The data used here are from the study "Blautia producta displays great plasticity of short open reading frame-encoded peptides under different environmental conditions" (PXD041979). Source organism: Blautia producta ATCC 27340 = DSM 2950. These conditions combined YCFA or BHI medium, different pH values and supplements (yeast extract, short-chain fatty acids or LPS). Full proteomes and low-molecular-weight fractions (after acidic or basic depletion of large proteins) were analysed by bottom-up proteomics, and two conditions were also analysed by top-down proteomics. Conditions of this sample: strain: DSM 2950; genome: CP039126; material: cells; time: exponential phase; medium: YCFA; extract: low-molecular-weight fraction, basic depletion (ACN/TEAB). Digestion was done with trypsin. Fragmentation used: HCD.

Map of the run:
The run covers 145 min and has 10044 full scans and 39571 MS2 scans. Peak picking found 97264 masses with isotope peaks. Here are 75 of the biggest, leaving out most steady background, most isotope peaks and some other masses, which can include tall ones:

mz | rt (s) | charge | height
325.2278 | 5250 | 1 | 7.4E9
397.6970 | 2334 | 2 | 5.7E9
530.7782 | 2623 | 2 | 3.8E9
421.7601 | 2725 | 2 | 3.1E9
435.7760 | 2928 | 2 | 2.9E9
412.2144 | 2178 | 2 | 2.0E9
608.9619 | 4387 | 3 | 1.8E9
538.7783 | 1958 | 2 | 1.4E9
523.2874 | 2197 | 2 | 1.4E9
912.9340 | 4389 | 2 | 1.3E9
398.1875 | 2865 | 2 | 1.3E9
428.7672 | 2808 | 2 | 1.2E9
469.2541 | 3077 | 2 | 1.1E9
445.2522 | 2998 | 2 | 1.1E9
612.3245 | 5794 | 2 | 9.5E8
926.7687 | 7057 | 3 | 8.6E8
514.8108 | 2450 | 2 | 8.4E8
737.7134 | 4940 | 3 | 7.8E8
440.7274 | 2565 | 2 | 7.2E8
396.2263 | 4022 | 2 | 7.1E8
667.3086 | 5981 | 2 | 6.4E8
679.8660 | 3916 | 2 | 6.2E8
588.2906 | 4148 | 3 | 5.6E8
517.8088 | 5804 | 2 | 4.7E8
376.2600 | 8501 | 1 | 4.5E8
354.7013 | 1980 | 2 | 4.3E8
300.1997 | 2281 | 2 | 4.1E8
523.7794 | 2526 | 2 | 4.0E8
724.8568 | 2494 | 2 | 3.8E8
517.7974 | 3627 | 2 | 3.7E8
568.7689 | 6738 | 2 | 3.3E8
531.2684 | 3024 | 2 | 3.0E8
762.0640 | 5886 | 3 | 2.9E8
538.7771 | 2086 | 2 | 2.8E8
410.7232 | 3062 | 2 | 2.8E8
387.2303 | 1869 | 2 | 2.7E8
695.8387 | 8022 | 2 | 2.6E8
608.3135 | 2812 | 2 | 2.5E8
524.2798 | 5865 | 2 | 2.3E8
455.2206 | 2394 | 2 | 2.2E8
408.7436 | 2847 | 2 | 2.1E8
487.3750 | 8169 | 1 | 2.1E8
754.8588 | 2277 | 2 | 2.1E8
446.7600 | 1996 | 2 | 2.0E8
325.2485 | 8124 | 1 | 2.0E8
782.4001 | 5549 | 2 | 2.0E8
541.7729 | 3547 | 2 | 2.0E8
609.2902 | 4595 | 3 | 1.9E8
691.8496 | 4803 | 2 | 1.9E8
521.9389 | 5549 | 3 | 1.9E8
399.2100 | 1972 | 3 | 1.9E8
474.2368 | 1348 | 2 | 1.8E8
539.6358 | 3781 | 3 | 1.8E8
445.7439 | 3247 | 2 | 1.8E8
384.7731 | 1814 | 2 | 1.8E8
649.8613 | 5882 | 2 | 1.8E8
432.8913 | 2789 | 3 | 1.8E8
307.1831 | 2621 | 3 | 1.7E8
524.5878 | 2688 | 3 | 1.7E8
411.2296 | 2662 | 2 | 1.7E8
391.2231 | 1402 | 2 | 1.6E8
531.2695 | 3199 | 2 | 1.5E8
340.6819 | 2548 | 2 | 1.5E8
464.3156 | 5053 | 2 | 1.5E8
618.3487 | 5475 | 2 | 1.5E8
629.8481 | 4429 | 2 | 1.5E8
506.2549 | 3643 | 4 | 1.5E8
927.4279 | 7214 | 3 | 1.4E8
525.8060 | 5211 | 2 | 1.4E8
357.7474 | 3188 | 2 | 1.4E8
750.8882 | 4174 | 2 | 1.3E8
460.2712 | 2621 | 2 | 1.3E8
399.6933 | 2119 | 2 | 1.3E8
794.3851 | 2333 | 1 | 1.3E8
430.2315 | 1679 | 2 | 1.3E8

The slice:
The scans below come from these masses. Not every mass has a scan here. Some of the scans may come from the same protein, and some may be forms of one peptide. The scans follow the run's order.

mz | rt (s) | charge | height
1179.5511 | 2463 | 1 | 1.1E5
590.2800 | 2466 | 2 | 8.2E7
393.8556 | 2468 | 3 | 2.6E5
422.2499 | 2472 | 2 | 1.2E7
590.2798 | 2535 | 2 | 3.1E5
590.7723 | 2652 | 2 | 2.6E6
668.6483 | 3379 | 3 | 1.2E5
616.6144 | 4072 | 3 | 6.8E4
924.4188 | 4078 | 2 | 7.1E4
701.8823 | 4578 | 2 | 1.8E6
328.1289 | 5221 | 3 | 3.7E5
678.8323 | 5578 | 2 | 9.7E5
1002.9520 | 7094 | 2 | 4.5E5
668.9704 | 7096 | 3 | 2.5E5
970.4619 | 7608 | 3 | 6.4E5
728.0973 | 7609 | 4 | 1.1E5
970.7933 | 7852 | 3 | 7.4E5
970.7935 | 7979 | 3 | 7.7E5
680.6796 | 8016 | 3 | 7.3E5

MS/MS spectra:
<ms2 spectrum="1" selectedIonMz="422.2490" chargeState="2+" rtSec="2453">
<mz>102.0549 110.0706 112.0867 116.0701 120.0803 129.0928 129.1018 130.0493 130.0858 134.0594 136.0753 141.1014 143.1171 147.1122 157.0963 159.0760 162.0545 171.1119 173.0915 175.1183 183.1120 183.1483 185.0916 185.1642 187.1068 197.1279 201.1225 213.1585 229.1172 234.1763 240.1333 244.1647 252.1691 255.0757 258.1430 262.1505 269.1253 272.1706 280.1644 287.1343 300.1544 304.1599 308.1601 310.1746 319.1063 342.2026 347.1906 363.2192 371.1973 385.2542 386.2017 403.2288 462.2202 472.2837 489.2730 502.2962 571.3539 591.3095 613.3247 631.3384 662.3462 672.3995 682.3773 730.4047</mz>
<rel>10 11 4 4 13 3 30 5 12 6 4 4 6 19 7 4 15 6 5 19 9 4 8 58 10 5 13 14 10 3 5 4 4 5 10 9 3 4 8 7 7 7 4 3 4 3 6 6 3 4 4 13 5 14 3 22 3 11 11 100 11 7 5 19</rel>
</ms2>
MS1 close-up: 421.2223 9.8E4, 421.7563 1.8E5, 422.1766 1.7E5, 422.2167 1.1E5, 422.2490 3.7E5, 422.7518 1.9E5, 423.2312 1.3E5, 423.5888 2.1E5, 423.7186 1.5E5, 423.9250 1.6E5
Putative IDs:
1. LVEVVER: 99%
From: Small ribosomal subunit protein uS17 (rpsQ, A0ABX6JFZ7)
Labelled peaks: 102.0549 = E immonium, 112.0867 = R-NH3 immonium, 175.1183 = y1, 185.1642 = a2, 201.1225 = int VE-CO, 213.1585 = b2, 229.1172 = int VE, 287.1343 = y2-NH3, 304.1599 = y2, 342.2026 = b3, 386.2017 = y3-NH3, 403.2288 = y3, 502.2962 = y4, 613.3247 = y5-H2O, 631.3384 = y5, 730.4047 = y6

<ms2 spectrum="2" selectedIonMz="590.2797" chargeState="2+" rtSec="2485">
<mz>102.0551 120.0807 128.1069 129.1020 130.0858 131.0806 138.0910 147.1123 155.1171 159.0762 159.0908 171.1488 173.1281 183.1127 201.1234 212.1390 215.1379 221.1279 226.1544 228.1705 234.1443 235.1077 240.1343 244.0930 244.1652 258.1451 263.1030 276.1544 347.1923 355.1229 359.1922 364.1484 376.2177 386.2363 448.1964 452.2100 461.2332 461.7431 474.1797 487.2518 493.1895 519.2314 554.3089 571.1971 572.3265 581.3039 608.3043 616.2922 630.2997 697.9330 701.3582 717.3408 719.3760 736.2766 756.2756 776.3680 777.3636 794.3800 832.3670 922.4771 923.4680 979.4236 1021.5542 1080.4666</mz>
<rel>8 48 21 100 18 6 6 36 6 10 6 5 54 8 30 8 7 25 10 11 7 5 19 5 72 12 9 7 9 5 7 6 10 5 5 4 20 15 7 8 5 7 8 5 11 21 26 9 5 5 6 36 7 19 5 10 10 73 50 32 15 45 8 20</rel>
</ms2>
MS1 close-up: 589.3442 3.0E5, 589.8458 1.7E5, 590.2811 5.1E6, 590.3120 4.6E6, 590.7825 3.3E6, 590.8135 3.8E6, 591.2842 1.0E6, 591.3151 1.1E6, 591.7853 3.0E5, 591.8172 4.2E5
Putative IDs:
1. VTFDTEQDPK: 99%
From: Cold-shock protein (GXM18_06045, A0ABX6J4Q4)
Labelled peaks: 102.0551 = E immonium, 120.0807 = F immonium, 129.1020 = y1-H2O, 130.0858 = y1-NH3, 147.1123 = y1, 173.1281 = a2, 183.1127 = b2-H2O, 201.1234 = b2, 226.1544 = y2-H2O, 235.1077 = int FD-CO, 244.0930 = int QD, 244.1652 = y2, 263.1030 = int FD, 359.1922 = y3, 364.1484 = int TFD, 474.1797 = int DTEQ, 487.2518 = y4, 493.1895 = int FDTE, 616.2922 = y5, 717.3408 = y6, 832.3670 = y7
Likely interfering peptide: GTVKWFNAEK/2 at m/z 590.31, with 159.0762 = b2, 258.1451 = b3, 276.1544 = y2, 347.1923 = y3, 386.2363 = b4, 461.2332 = y4, 608.3043 = y5, 794.3800 = y6, 922.4771 = y7

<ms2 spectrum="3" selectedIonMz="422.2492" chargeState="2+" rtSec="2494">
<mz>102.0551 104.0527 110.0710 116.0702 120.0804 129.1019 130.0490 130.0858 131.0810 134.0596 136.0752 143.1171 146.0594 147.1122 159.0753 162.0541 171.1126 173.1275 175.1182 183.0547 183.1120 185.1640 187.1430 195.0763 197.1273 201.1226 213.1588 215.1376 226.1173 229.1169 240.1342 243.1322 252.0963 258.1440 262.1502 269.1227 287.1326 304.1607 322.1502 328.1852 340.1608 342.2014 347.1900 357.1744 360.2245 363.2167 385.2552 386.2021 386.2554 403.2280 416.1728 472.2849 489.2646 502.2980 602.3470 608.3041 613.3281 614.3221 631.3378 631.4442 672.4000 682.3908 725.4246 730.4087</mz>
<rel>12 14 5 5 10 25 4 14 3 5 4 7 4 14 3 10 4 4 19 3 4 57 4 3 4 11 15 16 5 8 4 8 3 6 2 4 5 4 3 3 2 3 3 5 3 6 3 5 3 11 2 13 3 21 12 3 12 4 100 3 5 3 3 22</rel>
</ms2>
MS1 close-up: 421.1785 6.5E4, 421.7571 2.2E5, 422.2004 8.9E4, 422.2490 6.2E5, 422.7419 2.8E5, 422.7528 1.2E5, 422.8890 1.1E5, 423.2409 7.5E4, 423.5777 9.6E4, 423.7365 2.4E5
Same precursor as scan 1. Shared peaks include scan 1's b2, b3, y1, y2, y3, y4, y5 and y6.
Putative IDs:
1. LVEVVER: 99%
From: Small ribosomal subunit protein uS17 (rpsQ, A0ABX6JFZ7)
Labelled peaks: 102.0551 = E immonium, 175.1182 = y1, 185.1640 = a2, 201.1226 = int VE-CO, 213.1588 = b2, 229.1169 = int VE, 287.1326 = y2-NH3, 304.1607 = y2, 328.1852 = int VEV, 342.2014 = b3, 386.2021 = y3-NH3, 403.2280 = y3, 502.2980 = y4, 613.3281 = y5-H2O, 631.3378 = y5, 730.4087 = y6

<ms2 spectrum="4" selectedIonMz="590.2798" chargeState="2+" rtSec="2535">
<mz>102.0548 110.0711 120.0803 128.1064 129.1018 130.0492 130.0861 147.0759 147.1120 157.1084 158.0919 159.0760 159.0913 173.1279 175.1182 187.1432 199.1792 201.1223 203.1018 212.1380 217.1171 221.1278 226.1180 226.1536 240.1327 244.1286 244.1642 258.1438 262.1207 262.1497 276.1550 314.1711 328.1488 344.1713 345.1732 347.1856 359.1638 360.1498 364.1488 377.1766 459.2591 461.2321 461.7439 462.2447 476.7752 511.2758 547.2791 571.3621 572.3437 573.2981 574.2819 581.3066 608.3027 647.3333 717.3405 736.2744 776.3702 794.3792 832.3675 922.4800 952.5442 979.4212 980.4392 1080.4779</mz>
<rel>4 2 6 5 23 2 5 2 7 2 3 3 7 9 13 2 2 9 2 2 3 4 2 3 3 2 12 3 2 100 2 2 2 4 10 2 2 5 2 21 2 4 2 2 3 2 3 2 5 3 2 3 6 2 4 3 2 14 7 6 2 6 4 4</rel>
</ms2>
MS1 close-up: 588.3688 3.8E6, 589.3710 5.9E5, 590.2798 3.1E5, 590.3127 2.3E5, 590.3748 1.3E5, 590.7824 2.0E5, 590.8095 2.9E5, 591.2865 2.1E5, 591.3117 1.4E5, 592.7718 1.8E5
Same precursor as scan 2. The peaks in common include that scan's b2, y1, y2, y6 and y7.
Putative IDs:
1. VTFDTEQDPK: 99%
From: Cold-shock protein (GXM18_06045, A0ABX6J4Q4)
Labelled peaks: 102.0548 = E immonium, 120.0803 = F immonium, 129.1018 = y1-H2O, 130.0861 = y1-NH3, 147.1120 = y1, 173.1279 = a2, 201.1223 = b2, 226.1536 = y2-H2O, 244.1642 = y2, 717.3405 = y6, 832.3675 = y7, 1080.4779 = y9
Likely interfering peptide: GTVKWFNAEK/2 at m/z 590.31, with 159.0760 = b2, 258.1438 = b3, 276.1550 = y2, 461.2321 = y4, 608.3027 = y5, 794.3792 = y6

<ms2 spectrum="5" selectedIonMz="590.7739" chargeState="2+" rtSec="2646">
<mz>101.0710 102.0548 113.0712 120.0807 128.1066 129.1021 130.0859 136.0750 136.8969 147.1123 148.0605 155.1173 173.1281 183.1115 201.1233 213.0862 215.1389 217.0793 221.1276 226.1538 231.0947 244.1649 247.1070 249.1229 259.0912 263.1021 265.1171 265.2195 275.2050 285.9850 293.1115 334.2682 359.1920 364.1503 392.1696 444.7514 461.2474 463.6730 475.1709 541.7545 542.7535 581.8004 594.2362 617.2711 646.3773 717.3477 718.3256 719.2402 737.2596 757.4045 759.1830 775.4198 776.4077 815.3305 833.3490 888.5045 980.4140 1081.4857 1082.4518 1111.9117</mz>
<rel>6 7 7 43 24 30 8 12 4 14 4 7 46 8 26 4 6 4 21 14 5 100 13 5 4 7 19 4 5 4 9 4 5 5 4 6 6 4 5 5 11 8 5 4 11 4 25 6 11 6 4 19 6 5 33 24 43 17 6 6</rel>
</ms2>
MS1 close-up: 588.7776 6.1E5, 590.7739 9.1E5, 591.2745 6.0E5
Relative to scan 4, this peptide measures about 0.99 Da heavier. Recurring here: scan 4's b2, y1 and y2. Shifted by that mass: that scan's y6 to 718.3256, y7 to 833.3490.
Putative IDs:
1. VTFDTEQ[+0.9840]DPK: 95%
From: Cold-shock protein (GXM18_06045, A0ABX6J4Q4)
Labelled peaks: 102.0548 = E immonium, 120.0807 = F immonium, 129.1021 = y1-H2O, 130.0859 = y1-NH3, 147.1123 = y1, 173.1281 = a2, 183.1115 = b2-H2O, 201.1233 = b2, 213.0862 = int DP, 217.0793 = int DT, 221.1276 = int TF-CO, 226.1538 = y2-H2O, 231.0947 = int TE, 244.1649 = y2, 249.1229 = int TF, 259.0912 = int EQ[+0.9840], 263.1021 = int FD, 359.1920 = y3, 364.1503 = int TFD, 617.2711 = y5, 718.3256 = y6, 815.3305 = y7-H2O, 833.3490 = y7, 980.4140 = y8

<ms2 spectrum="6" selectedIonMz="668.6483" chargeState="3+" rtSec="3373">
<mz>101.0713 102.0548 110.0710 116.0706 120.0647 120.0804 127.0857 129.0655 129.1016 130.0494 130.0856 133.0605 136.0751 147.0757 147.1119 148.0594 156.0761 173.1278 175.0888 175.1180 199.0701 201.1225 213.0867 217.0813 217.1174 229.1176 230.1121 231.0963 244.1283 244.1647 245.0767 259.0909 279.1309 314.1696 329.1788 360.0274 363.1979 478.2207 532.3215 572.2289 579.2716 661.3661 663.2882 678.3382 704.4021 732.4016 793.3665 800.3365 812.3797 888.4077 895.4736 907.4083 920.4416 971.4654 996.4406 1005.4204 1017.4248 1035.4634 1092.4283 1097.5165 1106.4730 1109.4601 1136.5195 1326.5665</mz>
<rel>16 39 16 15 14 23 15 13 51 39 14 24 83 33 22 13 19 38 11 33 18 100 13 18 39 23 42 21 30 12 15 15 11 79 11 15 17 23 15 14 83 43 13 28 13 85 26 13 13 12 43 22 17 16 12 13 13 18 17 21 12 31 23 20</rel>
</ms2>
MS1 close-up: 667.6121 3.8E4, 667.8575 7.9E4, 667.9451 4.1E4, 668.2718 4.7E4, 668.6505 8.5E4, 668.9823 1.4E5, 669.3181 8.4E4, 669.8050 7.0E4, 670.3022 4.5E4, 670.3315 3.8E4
Putative IDs:
1. RVYIEAYSDNDVTDSTR: 99%
From: MBL fold metallo-hydrolase (GXM18_26190, A0ABX6JIQ2)
Labelled peaks: 102.0548 = E immonium, 120.0804 = b2-NH3++, 136.0751 = Y immonium, 175.1180 = y1, 314.1696 = int IEA, 363.1979 = y3, 478.2207 = y4, 532.3215 = b4, 579.2716 = y5, 661.3661 = b5, 663.2882 = y12-H2O++, 678.3382 = y6, 704.4021 = a6, 732.4016 = b6, 793.3665 = y7, 895.4736 = b7, 907.4083 = y8, 1097.5165 = b9, 1109.4601 = y10

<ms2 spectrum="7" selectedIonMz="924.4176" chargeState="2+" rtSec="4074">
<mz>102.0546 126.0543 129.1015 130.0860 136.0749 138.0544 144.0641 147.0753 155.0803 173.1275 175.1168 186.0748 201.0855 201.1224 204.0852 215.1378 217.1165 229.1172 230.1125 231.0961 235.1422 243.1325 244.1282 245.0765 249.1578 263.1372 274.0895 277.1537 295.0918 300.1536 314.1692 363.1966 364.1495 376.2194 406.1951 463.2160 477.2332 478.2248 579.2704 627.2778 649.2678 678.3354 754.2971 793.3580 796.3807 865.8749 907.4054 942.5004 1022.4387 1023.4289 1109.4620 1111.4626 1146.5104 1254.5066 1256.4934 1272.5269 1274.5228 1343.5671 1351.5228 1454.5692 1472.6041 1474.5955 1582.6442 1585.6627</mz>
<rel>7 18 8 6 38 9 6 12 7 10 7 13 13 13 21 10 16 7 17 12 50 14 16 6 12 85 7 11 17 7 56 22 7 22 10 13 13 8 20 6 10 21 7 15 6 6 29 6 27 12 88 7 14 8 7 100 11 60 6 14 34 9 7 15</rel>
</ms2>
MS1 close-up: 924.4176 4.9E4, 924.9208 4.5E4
Compared with scan 6, the neutral mass is about 156.10 Da lighter. The peaks in common include that scan's y1, y3, y4, y5, y6, y7, y8 and y10. Shifted by that mass: that scan's b4 to 376.2194 (b3 here).
Putative IDs:
1. VYIEAYSDNDVTDSTR: 99%
From: MBL fold metallo-hydrolase (GXM18_26190, A0ABX6JIQ2)
Labelled peaks: 102.0546 = E immonium, 136.0749 = Y immonium, 173.1275 = int VT-CO, 175.1168 = y1, 201.0855 = int EA, 201.1224 = int VT, 215.1378 = int IE-CO, 235.1422 = a2, 243.1325 = int IE, 249.1578 = int YI-CO, 263.1372 = b2, 277.1537 = int YI, 314.1692 = int IEA, 363.1966 = y3, 364.1495 = int EAY, 376.2194 = b3, 406.1951 = int YIE, 477.2332 = int YIEA, 478.2248 = y4, 579.2704 = y5, 678.3354 = y6, 793.3580 = y7, 865.8749 = y15-H2O++, 907.4054 = y8, 1022.4387 = y9, 1109.4620 = y10, 1254.5066 = y11-H2O, 1272.5269 = y11, 1343.5671 = y12, 1472.6041 = y13

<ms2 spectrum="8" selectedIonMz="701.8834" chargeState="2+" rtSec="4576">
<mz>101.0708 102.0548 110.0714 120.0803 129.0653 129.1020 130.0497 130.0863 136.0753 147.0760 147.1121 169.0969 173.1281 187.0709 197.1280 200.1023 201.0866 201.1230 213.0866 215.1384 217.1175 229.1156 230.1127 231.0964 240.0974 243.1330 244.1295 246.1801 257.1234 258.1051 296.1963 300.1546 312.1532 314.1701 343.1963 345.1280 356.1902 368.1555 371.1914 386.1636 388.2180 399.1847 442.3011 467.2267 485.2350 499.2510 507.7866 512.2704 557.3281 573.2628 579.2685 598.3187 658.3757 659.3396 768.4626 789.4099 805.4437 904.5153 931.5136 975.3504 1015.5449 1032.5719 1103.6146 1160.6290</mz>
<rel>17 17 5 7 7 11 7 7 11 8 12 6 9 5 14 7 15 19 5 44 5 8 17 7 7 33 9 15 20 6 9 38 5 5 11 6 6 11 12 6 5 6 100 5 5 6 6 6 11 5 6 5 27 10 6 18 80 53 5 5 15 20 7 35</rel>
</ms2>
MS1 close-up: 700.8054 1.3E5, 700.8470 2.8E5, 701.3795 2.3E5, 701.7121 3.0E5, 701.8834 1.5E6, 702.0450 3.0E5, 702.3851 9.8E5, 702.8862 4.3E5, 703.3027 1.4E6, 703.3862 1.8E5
Putative IDs:
1. LEGAQVFTDPVVK: 99%
From: DJ-1/PfpI family protein (GXM18_07785, A0ABX6J5L3)
Labelled peaks: 101.0708 = Q immonium, 102.0548 = E immonium, 120.0803 = F immonium, 129.0653 = int GA, 129.1020 = y1-H2O, 130.0863 = y1-NH3, 147.1121 = y1, 187.0709 = int EG, 197.1280 = int PV, 200.1023 = int AQ, 213.0866 = int DP, 215.1384 = a2, 243.1330 = b2, 246.1801 = y2, 257.1234 = int GAQ, 296.1963 = int PVV, 300.1546 = b3, 312.1532 = int DPV, 343.1963 = a4, 356.1902 = int GAQV, 371.1914 = b4, 386.1636 = int EGAQ, 442.3011 = y4, 499.2510 = b5, 507.7866 = y9-H2O++, 557.3281 = y5, 598.3187 = b6, 658.3757 = y6, 805.4437 = y7, 904.5153 = y8, 1015.5449 = y9-NH3, 1032.5719 = y9, 1103.6146 = y10, 1160.6290 = y11

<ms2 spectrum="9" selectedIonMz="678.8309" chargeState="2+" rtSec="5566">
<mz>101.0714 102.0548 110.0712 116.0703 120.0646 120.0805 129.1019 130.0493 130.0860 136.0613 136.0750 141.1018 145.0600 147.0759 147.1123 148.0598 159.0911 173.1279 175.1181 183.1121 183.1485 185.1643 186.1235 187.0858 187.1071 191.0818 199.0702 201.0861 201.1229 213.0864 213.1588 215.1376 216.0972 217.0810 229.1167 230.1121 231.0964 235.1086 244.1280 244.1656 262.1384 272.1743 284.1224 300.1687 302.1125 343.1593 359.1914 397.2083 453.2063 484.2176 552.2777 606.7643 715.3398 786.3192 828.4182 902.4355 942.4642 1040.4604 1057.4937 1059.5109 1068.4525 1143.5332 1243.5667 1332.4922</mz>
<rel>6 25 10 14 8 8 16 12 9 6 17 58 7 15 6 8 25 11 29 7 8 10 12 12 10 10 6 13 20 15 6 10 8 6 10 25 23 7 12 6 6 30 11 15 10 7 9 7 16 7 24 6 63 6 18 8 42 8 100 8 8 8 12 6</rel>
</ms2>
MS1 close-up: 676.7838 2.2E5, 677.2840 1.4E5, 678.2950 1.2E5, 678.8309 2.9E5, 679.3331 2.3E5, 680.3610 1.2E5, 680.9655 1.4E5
Putative IDs:
1. LWDNLYVYDR: 99%
From: MBL fold metallo-hydrolase (GXM18_26190, A0ABX6JIQ2)
Labelled peaks: 136.0750 = Y immonium, 159.0911 = W immonium, 175.1181 = y1, 272.1743 = a2, 300.1687 = b2, 302.1125 = int WD, 343.1593 = int DNL, 453.2063 = y3, 552.2777 = y4, 715.3398 = y5, 828.4182 = y6, 942.4642 = y7, 1040.4604 = y8-NH3, 1057.4937 = y8, 1243.5667 = y9

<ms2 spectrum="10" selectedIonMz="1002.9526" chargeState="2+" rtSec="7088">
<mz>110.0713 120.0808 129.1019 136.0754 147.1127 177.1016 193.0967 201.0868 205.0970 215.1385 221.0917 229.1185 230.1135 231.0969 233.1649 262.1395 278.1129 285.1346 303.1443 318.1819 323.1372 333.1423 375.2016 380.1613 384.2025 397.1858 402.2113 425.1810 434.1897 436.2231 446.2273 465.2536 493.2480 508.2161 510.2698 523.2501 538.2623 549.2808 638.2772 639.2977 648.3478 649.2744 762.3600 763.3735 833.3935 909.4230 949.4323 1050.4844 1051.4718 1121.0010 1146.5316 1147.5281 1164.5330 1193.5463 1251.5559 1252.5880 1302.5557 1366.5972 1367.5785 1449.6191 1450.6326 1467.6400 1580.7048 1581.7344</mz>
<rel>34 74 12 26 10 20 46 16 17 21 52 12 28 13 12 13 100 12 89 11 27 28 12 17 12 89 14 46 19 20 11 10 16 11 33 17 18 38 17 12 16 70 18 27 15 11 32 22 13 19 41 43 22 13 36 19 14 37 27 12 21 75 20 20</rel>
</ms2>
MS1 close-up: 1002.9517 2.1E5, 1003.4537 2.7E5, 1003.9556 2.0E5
Putative IDs:
1. GYGFITDSNTGEDVFVHF: 99%
From: Cold-shock protein (GXM18_06045, A0ABX6J4Q4)
Labelled peaks: 110.0713 = H immonium, 120.0808 = F immonium, 136.0754 = Y immonium, 177.1016 = int GF-CO, 193.0967 = a2, 205.0970 = int GF, 215.1385 = int IT, 221.0917 = b2, 278.1129 = b3, 285.1346 = y2-H2O, 303.1443 = y2, 318.1819 = int GFI, 384.2025 = y3-H2O, 397.1858 = a4, 402.2113 = y3, 425.1810 = b4, 510.2698 = a5, 538.2623 = b5, 549.2808 = y4, 648.3478 = y5, 763.3735 = y6, 949.4323 = y8, 1050.4844 = y9, 1146.5316 = y10-H2O, 1147.5281 = y10-H2O iso1, 1164.5330 = y10, 1251.5559 = y11, 1366.5972 = y12, 1449.6191 = y13-H2O, 1450.6326 = y13-H2O iso1, 1467.6400 = y13, 1580.7048 = y14

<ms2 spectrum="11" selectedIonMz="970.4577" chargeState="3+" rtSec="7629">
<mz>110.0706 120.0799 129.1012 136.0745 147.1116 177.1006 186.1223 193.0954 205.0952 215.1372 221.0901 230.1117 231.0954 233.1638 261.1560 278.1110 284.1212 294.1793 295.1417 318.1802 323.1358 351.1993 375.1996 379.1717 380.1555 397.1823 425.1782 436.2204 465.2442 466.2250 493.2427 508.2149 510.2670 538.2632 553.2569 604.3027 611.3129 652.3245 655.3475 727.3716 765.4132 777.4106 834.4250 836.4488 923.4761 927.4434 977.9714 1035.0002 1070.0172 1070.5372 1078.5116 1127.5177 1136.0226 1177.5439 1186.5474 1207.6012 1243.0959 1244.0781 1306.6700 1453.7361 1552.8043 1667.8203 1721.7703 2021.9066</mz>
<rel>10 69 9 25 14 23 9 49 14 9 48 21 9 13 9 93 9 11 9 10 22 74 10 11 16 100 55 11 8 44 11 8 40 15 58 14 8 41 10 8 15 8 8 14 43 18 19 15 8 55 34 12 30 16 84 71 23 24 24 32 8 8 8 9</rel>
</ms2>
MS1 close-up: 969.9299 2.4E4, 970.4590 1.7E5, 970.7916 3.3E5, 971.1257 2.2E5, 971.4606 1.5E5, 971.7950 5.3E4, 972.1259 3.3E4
Relative to scan 10, the neutral mass is about 904.46 Da heavier. Recurring here: that scan's b2, b3, b4 and b5. Shifted by that mass: scan 10's y2 to 1207.6012 (y11 here), y3 to 1306.6700 (y12 here), y4 to 1453.7361 (y13 here), y5 to 1552.8043 (y14 here), y6 to 1667.8203 (y15 here).
Putative IDs:
1. GYGFITDSNTGEDVFVHFSAIVSN[+0.9840]GFK: 99%
From: Cold-shock protein (GXM18_06045, A0ABX6J4Q4)
Labelled peaks: 110.0706 = H immonium, 120.0799 = F immonium, 129.1012 = y1-H2O, 136.0745 = Y immonium, 147.1116 = y1, 177.1006 = int GF-CO, 193.0954 = a2, 205.0952 = int GF, 215.1372 = int IT, 221.0901 = b2, 233.1638 = int FI-CO, 261.1560 = int FI, 278.1110 = b3, 294.1793 = y2, 318.1802 = int GFI, 351.1993 = y3, 397.1823 = a4, 425.1782 = b4, 466.2250 = y4, 510.2670 = a5, 538.2632 = b5, 553.2569 = y5, 604.3027 = y11++, 652.3245 = y6, 727.3716 = y13++, 765.4132 = y7, 834.4250 = y15++, 836.4488 = y8, 923.4761 = y9, 927.4434 = y17++, 977.9714 = y18++, 1035.0002 = y19++, 1070.5372 = y10, 1078.5116 = y20++, 1127.5177 = y21-NH3++, 1136.0226 = y21++, 1177.5439 = y22-H2O++, 1186.5474 = y22++, 1207.6012 = y11, 1243.0959 = y23++, 1306.6700 = y12, 1453.7361 = y13, 1552.8043 = y14, 1667.8203 = y15

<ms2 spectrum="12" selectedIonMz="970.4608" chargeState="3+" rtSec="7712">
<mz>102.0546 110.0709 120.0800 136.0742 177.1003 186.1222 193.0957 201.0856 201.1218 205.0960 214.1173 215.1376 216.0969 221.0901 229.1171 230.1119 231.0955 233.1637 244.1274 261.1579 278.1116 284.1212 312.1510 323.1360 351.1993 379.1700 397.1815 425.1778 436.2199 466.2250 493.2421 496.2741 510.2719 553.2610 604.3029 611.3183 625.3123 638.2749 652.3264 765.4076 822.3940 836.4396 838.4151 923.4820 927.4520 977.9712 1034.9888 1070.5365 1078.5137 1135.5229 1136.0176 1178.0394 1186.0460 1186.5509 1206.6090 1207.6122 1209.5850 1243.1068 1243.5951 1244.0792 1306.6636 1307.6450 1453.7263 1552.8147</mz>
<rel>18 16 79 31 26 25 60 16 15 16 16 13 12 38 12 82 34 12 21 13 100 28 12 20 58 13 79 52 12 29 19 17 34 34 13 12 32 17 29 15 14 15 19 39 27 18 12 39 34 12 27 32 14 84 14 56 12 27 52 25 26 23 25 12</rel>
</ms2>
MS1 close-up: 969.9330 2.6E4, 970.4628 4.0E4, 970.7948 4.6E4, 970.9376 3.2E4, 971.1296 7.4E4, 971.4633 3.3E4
The same precursor as scan 11. Recurring here: that scan's y14, y17++, y18++, y19++, y20++, y21++, y22++ and y23++.
Putative IDs:
1. GYGFITDSNTGEDVFVHFSAIVSN[+0.9840]GFK: 99%
From: Cold-shock protein (GXM18_06045, A0ABX6J4Q4)
Labelled peaks: 102.0546 = E immonium, 110.0709 = H immonium, 120.0800 = F immonium, 136.0742 = Y immonium, 177.1003 = int GF-CO, 193.0957 = a2, 205.0960 = int GF, 215.1376 = int IT, 216.0969 = int NT, 221.0901 = b2, 233.1637 = int FI-CO, 261.1579 = int FI, 278.1116 = b3, 351.1993 = y3, 397.1815 = a4, 425.1778 = b4, 466.2250 = y4, 553.2610 = y5, 604.3029 = y11++, 652.3264 = y6, 765.4076 = y7, 836.4396 = y8, 923.4820 = y9, 927.4520 = y17++, 977.9712 = y18++, 1034.9888 = y19++, 1070.5365 = y10, 1078.5137 = y20++, 1136.0176 = y21++, 1178.0394 = y22-NH3++, 1186.5509 = y22++, 1207.6122 = y11, 1243.1068 = y23++, 1306.6636 = y12, 1453.7263 = y13, 1552.8147 = y14

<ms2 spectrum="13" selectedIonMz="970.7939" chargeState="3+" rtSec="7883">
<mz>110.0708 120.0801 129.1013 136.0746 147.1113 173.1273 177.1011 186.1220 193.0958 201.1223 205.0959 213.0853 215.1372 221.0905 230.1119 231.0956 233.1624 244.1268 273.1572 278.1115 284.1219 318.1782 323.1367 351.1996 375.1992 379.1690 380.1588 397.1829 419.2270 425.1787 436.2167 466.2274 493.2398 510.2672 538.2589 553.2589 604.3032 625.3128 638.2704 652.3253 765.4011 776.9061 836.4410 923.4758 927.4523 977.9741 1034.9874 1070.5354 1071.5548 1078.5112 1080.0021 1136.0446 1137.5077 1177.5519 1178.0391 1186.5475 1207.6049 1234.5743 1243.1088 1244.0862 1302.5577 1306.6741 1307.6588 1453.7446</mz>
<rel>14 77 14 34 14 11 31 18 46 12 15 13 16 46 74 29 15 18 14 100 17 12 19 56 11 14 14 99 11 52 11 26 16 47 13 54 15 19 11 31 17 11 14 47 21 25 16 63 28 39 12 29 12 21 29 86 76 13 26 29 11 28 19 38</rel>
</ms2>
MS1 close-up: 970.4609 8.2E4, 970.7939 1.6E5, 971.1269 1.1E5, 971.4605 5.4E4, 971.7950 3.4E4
Putative IDs:
1. GYGFITDSNTGEDVFVHFSAIVSN[+0.9840]GFK isolated at M+1: 90%
From: Cold-shock protein (GXM18_06045, A0ABX6J4Q4)
Labelled peaks: 110.0708 = H immonium, 120.0801 = F immonium, 129.1013 = y1-H2O, 136.0746 = Y immonium, 147.1113 = y1, 177.1011 = int GF-CO, 193.0958 = a2, 205.0959 = int GF, 215.1372 = int IT, 221.0905 = b2, 278.1115 = b3, 318.1782 = int GFI, 351.1996 = y3, 397.1829 = a4, 419.2270 = int GFIT, 425.1787 = b4, 466.2274 = y4, 510.2672 = a5, 538.2589 = b5, 553.2589 = y5, 604.3032 = y11++, 652.3253 = y6, 765.4011 = y7, 776.9061 = y14++, 836.4410 = y8, 923.4758 = y9, 927.4523 = y17++, 977.9741 = y18++, 1034.9874 = y19++, 1070.5354 = y10, 1078.5112 = y20++, 1177.5519 = y22-H2O++, 1178.0391 = y22-NH3++, 1186.5475 = y22++, 1207.6049 = y11, 1234.5743 = y23-NH3++, 1306.6741 = y12, 1453.7446 = y13

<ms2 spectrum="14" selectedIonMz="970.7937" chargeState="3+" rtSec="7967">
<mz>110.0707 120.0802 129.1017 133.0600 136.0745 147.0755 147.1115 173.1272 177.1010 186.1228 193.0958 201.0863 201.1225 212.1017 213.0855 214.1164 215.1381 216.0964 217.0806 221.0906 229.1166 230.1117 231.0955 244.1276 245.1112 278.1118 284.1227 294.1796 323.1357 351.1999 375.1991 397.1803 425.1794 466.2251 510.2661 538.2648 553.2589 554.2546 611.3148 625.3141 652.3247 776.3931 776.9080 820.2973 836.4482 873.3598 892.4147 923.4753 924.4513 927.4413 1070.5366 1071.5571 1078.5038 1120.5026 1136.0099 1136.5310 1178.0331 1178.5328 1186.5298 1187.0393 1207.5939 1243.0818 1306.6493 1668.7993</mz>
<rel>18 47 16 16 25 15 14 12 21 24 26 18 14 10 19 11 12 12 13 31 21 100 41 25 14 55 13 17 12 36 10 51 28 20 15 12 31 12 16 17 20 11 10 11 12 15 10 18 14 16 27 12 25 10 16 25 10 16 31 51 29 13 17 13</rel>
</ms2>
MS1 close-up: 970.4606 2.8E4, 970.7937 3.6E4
Putative IDs:
1. GYGFITDSNTGEDVFVHFSAIVSN[+0.9840]GFK isolated at M+1: 90%
From: Cold-shock protein (GXM18_06045, A0ABX6J4Q4)
Labelled peaks: 110.0707 = H immonium, 120.0802 = F immonium, 129.1017 = y1-H2O, 136.0745 = Y immonium, 147.1115 = y1, 193.0958 = a2, 215.1381 = int IT, 216.0964 = int NT, 217.0806 = int TD, 221.0906 = b2, 278.1118 = b3, 294.1796 = y2, 351.1999 = y3, 425.1794 = b4, 466.2251 = y4, 510.2661 = a5, 538.2648 = b5, 553.2589 = y5, 652.3247 = y6, 776.9080 = y14++, 836.4482 = y8, 923.4753 = y9, 927.4413 = y17++, 1070.5366 = y10, 1078.5038 = y20++, 1120.5026 = b21-H2O++, 1136.0099 = y21++, 1178.0331 = y22-NH3++, 1178.5328 = y22-NH3++ iso1, 1186.5298 = y22++, 1187.0393 = y22++ iso1, 1207.5939 = y11, 1243.0818 = y23++, 1306.6493 = y12

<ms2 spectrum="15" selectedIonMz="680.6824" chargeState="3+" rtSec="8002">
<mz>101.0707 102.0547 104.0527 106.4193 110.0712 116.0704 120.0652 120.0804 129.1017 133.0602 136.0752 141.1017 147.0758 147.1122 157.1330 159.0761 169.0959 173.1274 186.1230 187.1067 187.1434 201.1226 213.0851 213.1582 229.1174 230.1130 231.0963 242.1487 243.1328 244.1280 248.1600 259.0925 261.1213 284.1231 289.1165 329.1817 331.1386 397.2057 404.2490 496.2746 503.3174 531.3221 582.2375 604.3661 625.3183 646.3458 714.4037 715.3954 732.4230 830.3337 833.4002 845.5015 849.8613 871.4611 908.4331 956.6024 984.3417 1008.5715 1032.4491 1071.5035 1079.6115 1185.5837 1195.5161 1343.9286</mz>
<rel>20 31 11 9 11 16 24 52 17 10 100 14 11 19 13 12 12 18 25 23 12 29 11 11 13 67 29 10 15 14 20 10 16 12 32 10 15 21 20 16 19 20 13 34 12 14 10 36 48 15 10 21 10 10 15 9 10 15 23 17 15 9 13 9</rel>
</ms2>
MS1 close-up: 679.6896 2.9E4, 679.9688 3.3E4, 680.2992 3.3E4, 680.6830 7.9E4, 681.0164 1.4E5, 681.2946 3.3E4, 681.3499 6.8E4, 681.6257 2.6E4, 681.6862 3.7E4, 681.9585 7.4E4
Putative IDs:
1. GN[+0.9840]GFEQDVIAYLQTVGVTK: 85%
2. GNGFEQ[+0.9840]DVIAYLQTVGVTK: 10%
From: MBL fold metallo-hydrolase (GXM18_26190, A0ABX6JIQ2)
Labelled peaks (best match): 101.0707 = Q immonium, 102.0547 = E immonium, 116.0704 = y2-NH3++, 120.0804 = F immonium, 129.1017 = y1-H2O, 136.0752 = Y immonium, 147.1122 = y1, 248.1600 = y2, 329.1817 = int QTV, 404.2490 = y4, 496.2746 = y9-NH3++, 503.3174 = y5, 604.3661 = y6, 714.4037 = y7-H2O, 715.3954 = y7-NH3, 732.4230 = y7, 830.3337 = b8-H2O, 845.5015 = y8, 1008.5715 = y9, 1032.4491 = b10, 1079.6115 = y10, 1195.5161 = b11

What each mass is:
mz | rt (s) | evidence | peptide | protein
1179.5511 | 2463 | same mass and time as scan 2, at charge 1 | VTFDTEQDPK | Cold-shock protein (A0ABX6J4Q4)
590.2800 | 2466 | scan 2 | VTFDTEQDPK | Cold-shock protein (A0ABX6J4Q4)
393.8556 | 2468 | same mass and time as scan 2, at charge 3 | VTFDTEQDPK | Cold-shock protein (A0ABX6J4Q4)
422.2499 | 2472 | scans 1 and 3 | LVEVVER | rpsQ
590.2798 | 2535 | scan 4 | VTFDTEQDPK | Cold-shock protein (A0ABX6J4Q4)
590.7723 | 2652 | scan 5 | VTFDTEQ[+0.9840]DPK | Cold-shock protein (A0ABX6J4Q4)
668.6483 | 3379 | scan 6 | RVYIEAYSDNDVTDSTR | MBL fold metallo-hydrolase (A0ABX6JIQ2)
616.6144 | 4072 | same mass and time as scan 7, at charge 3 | VYIEAYSDNDVTDSTR | MBL fold metallo-hydrolase (A0ABX6JIQ2)
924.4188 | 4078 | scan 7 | VYIEAYSDNDVTDSTR | MBL fold metallo-hydrolase (A0ABX6JIQ2)
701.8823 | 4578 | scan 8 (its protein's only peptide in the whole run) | LEGAQVFTDPVVK | DJ-1/PfpI family protein (A0ABX6J5L3) (rests on one peptide)
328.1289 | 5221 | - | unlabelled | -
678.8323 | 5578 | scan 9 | LWDNLYVYDR | MBL fold metallo-hydrolase (A0ABX6JIQ2)
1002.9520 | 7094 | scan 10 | GYGFITDSNTGEDVFVHF | Cold-shock protein (A0ABX6J4Q4)
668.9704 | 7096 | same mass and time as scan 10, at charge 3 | GYGFITDSNTGEDVFVHF | Cold-shock protein (A0ABX6J4Q4)
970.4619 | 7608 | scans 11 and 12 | GYGFITDSNTGEDVFVHFSAIVSN[+0.9840]GFK | Cold-shock protein (A0ABX6J4Q4)
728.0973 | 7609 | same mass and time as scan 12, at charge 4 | GYGFITDSNTGEDVFVHFSAIVSN[+0.9840]GFK | Cold-shock protein (A0ABX6J4Q4)
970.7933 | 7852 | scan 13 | GYGFITDSNTGEDVFVHFSAIVSN[+0.9840]GFK isolated at M+1 | Cold-shock protein (A0ABX6J4Q4)
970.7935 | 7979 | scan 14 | GYGFITDSNTGEDVFVHFSAIVSN[+0.9840]GFK isolated at M+1 | Cold-shock protein (A0ABX6J4Q4)
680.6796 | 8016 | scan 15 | GN[+0.9840]GFEQDVIAYLQTVGVTK (site uncertain) | MBL fold metallo-hydrolase (A0ABX6JIQ2)

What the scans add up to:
- Scans 2, 4, 5, 10, 11, 12, 13 and 14: 3 peptides of Cold-shock protein (GXM18_06045, A0ABX6J4Q4). These scans cover residues 14-40 and 48-57 of its 70 residues.
- Scans 6, 7, 9 and 15: 4 peptides of MBL fold metallo-hydrolase (GXM18_26190, A0ABX6JIQ2). These scans cover residues 89-107 and 137-163 of its 1286 residues.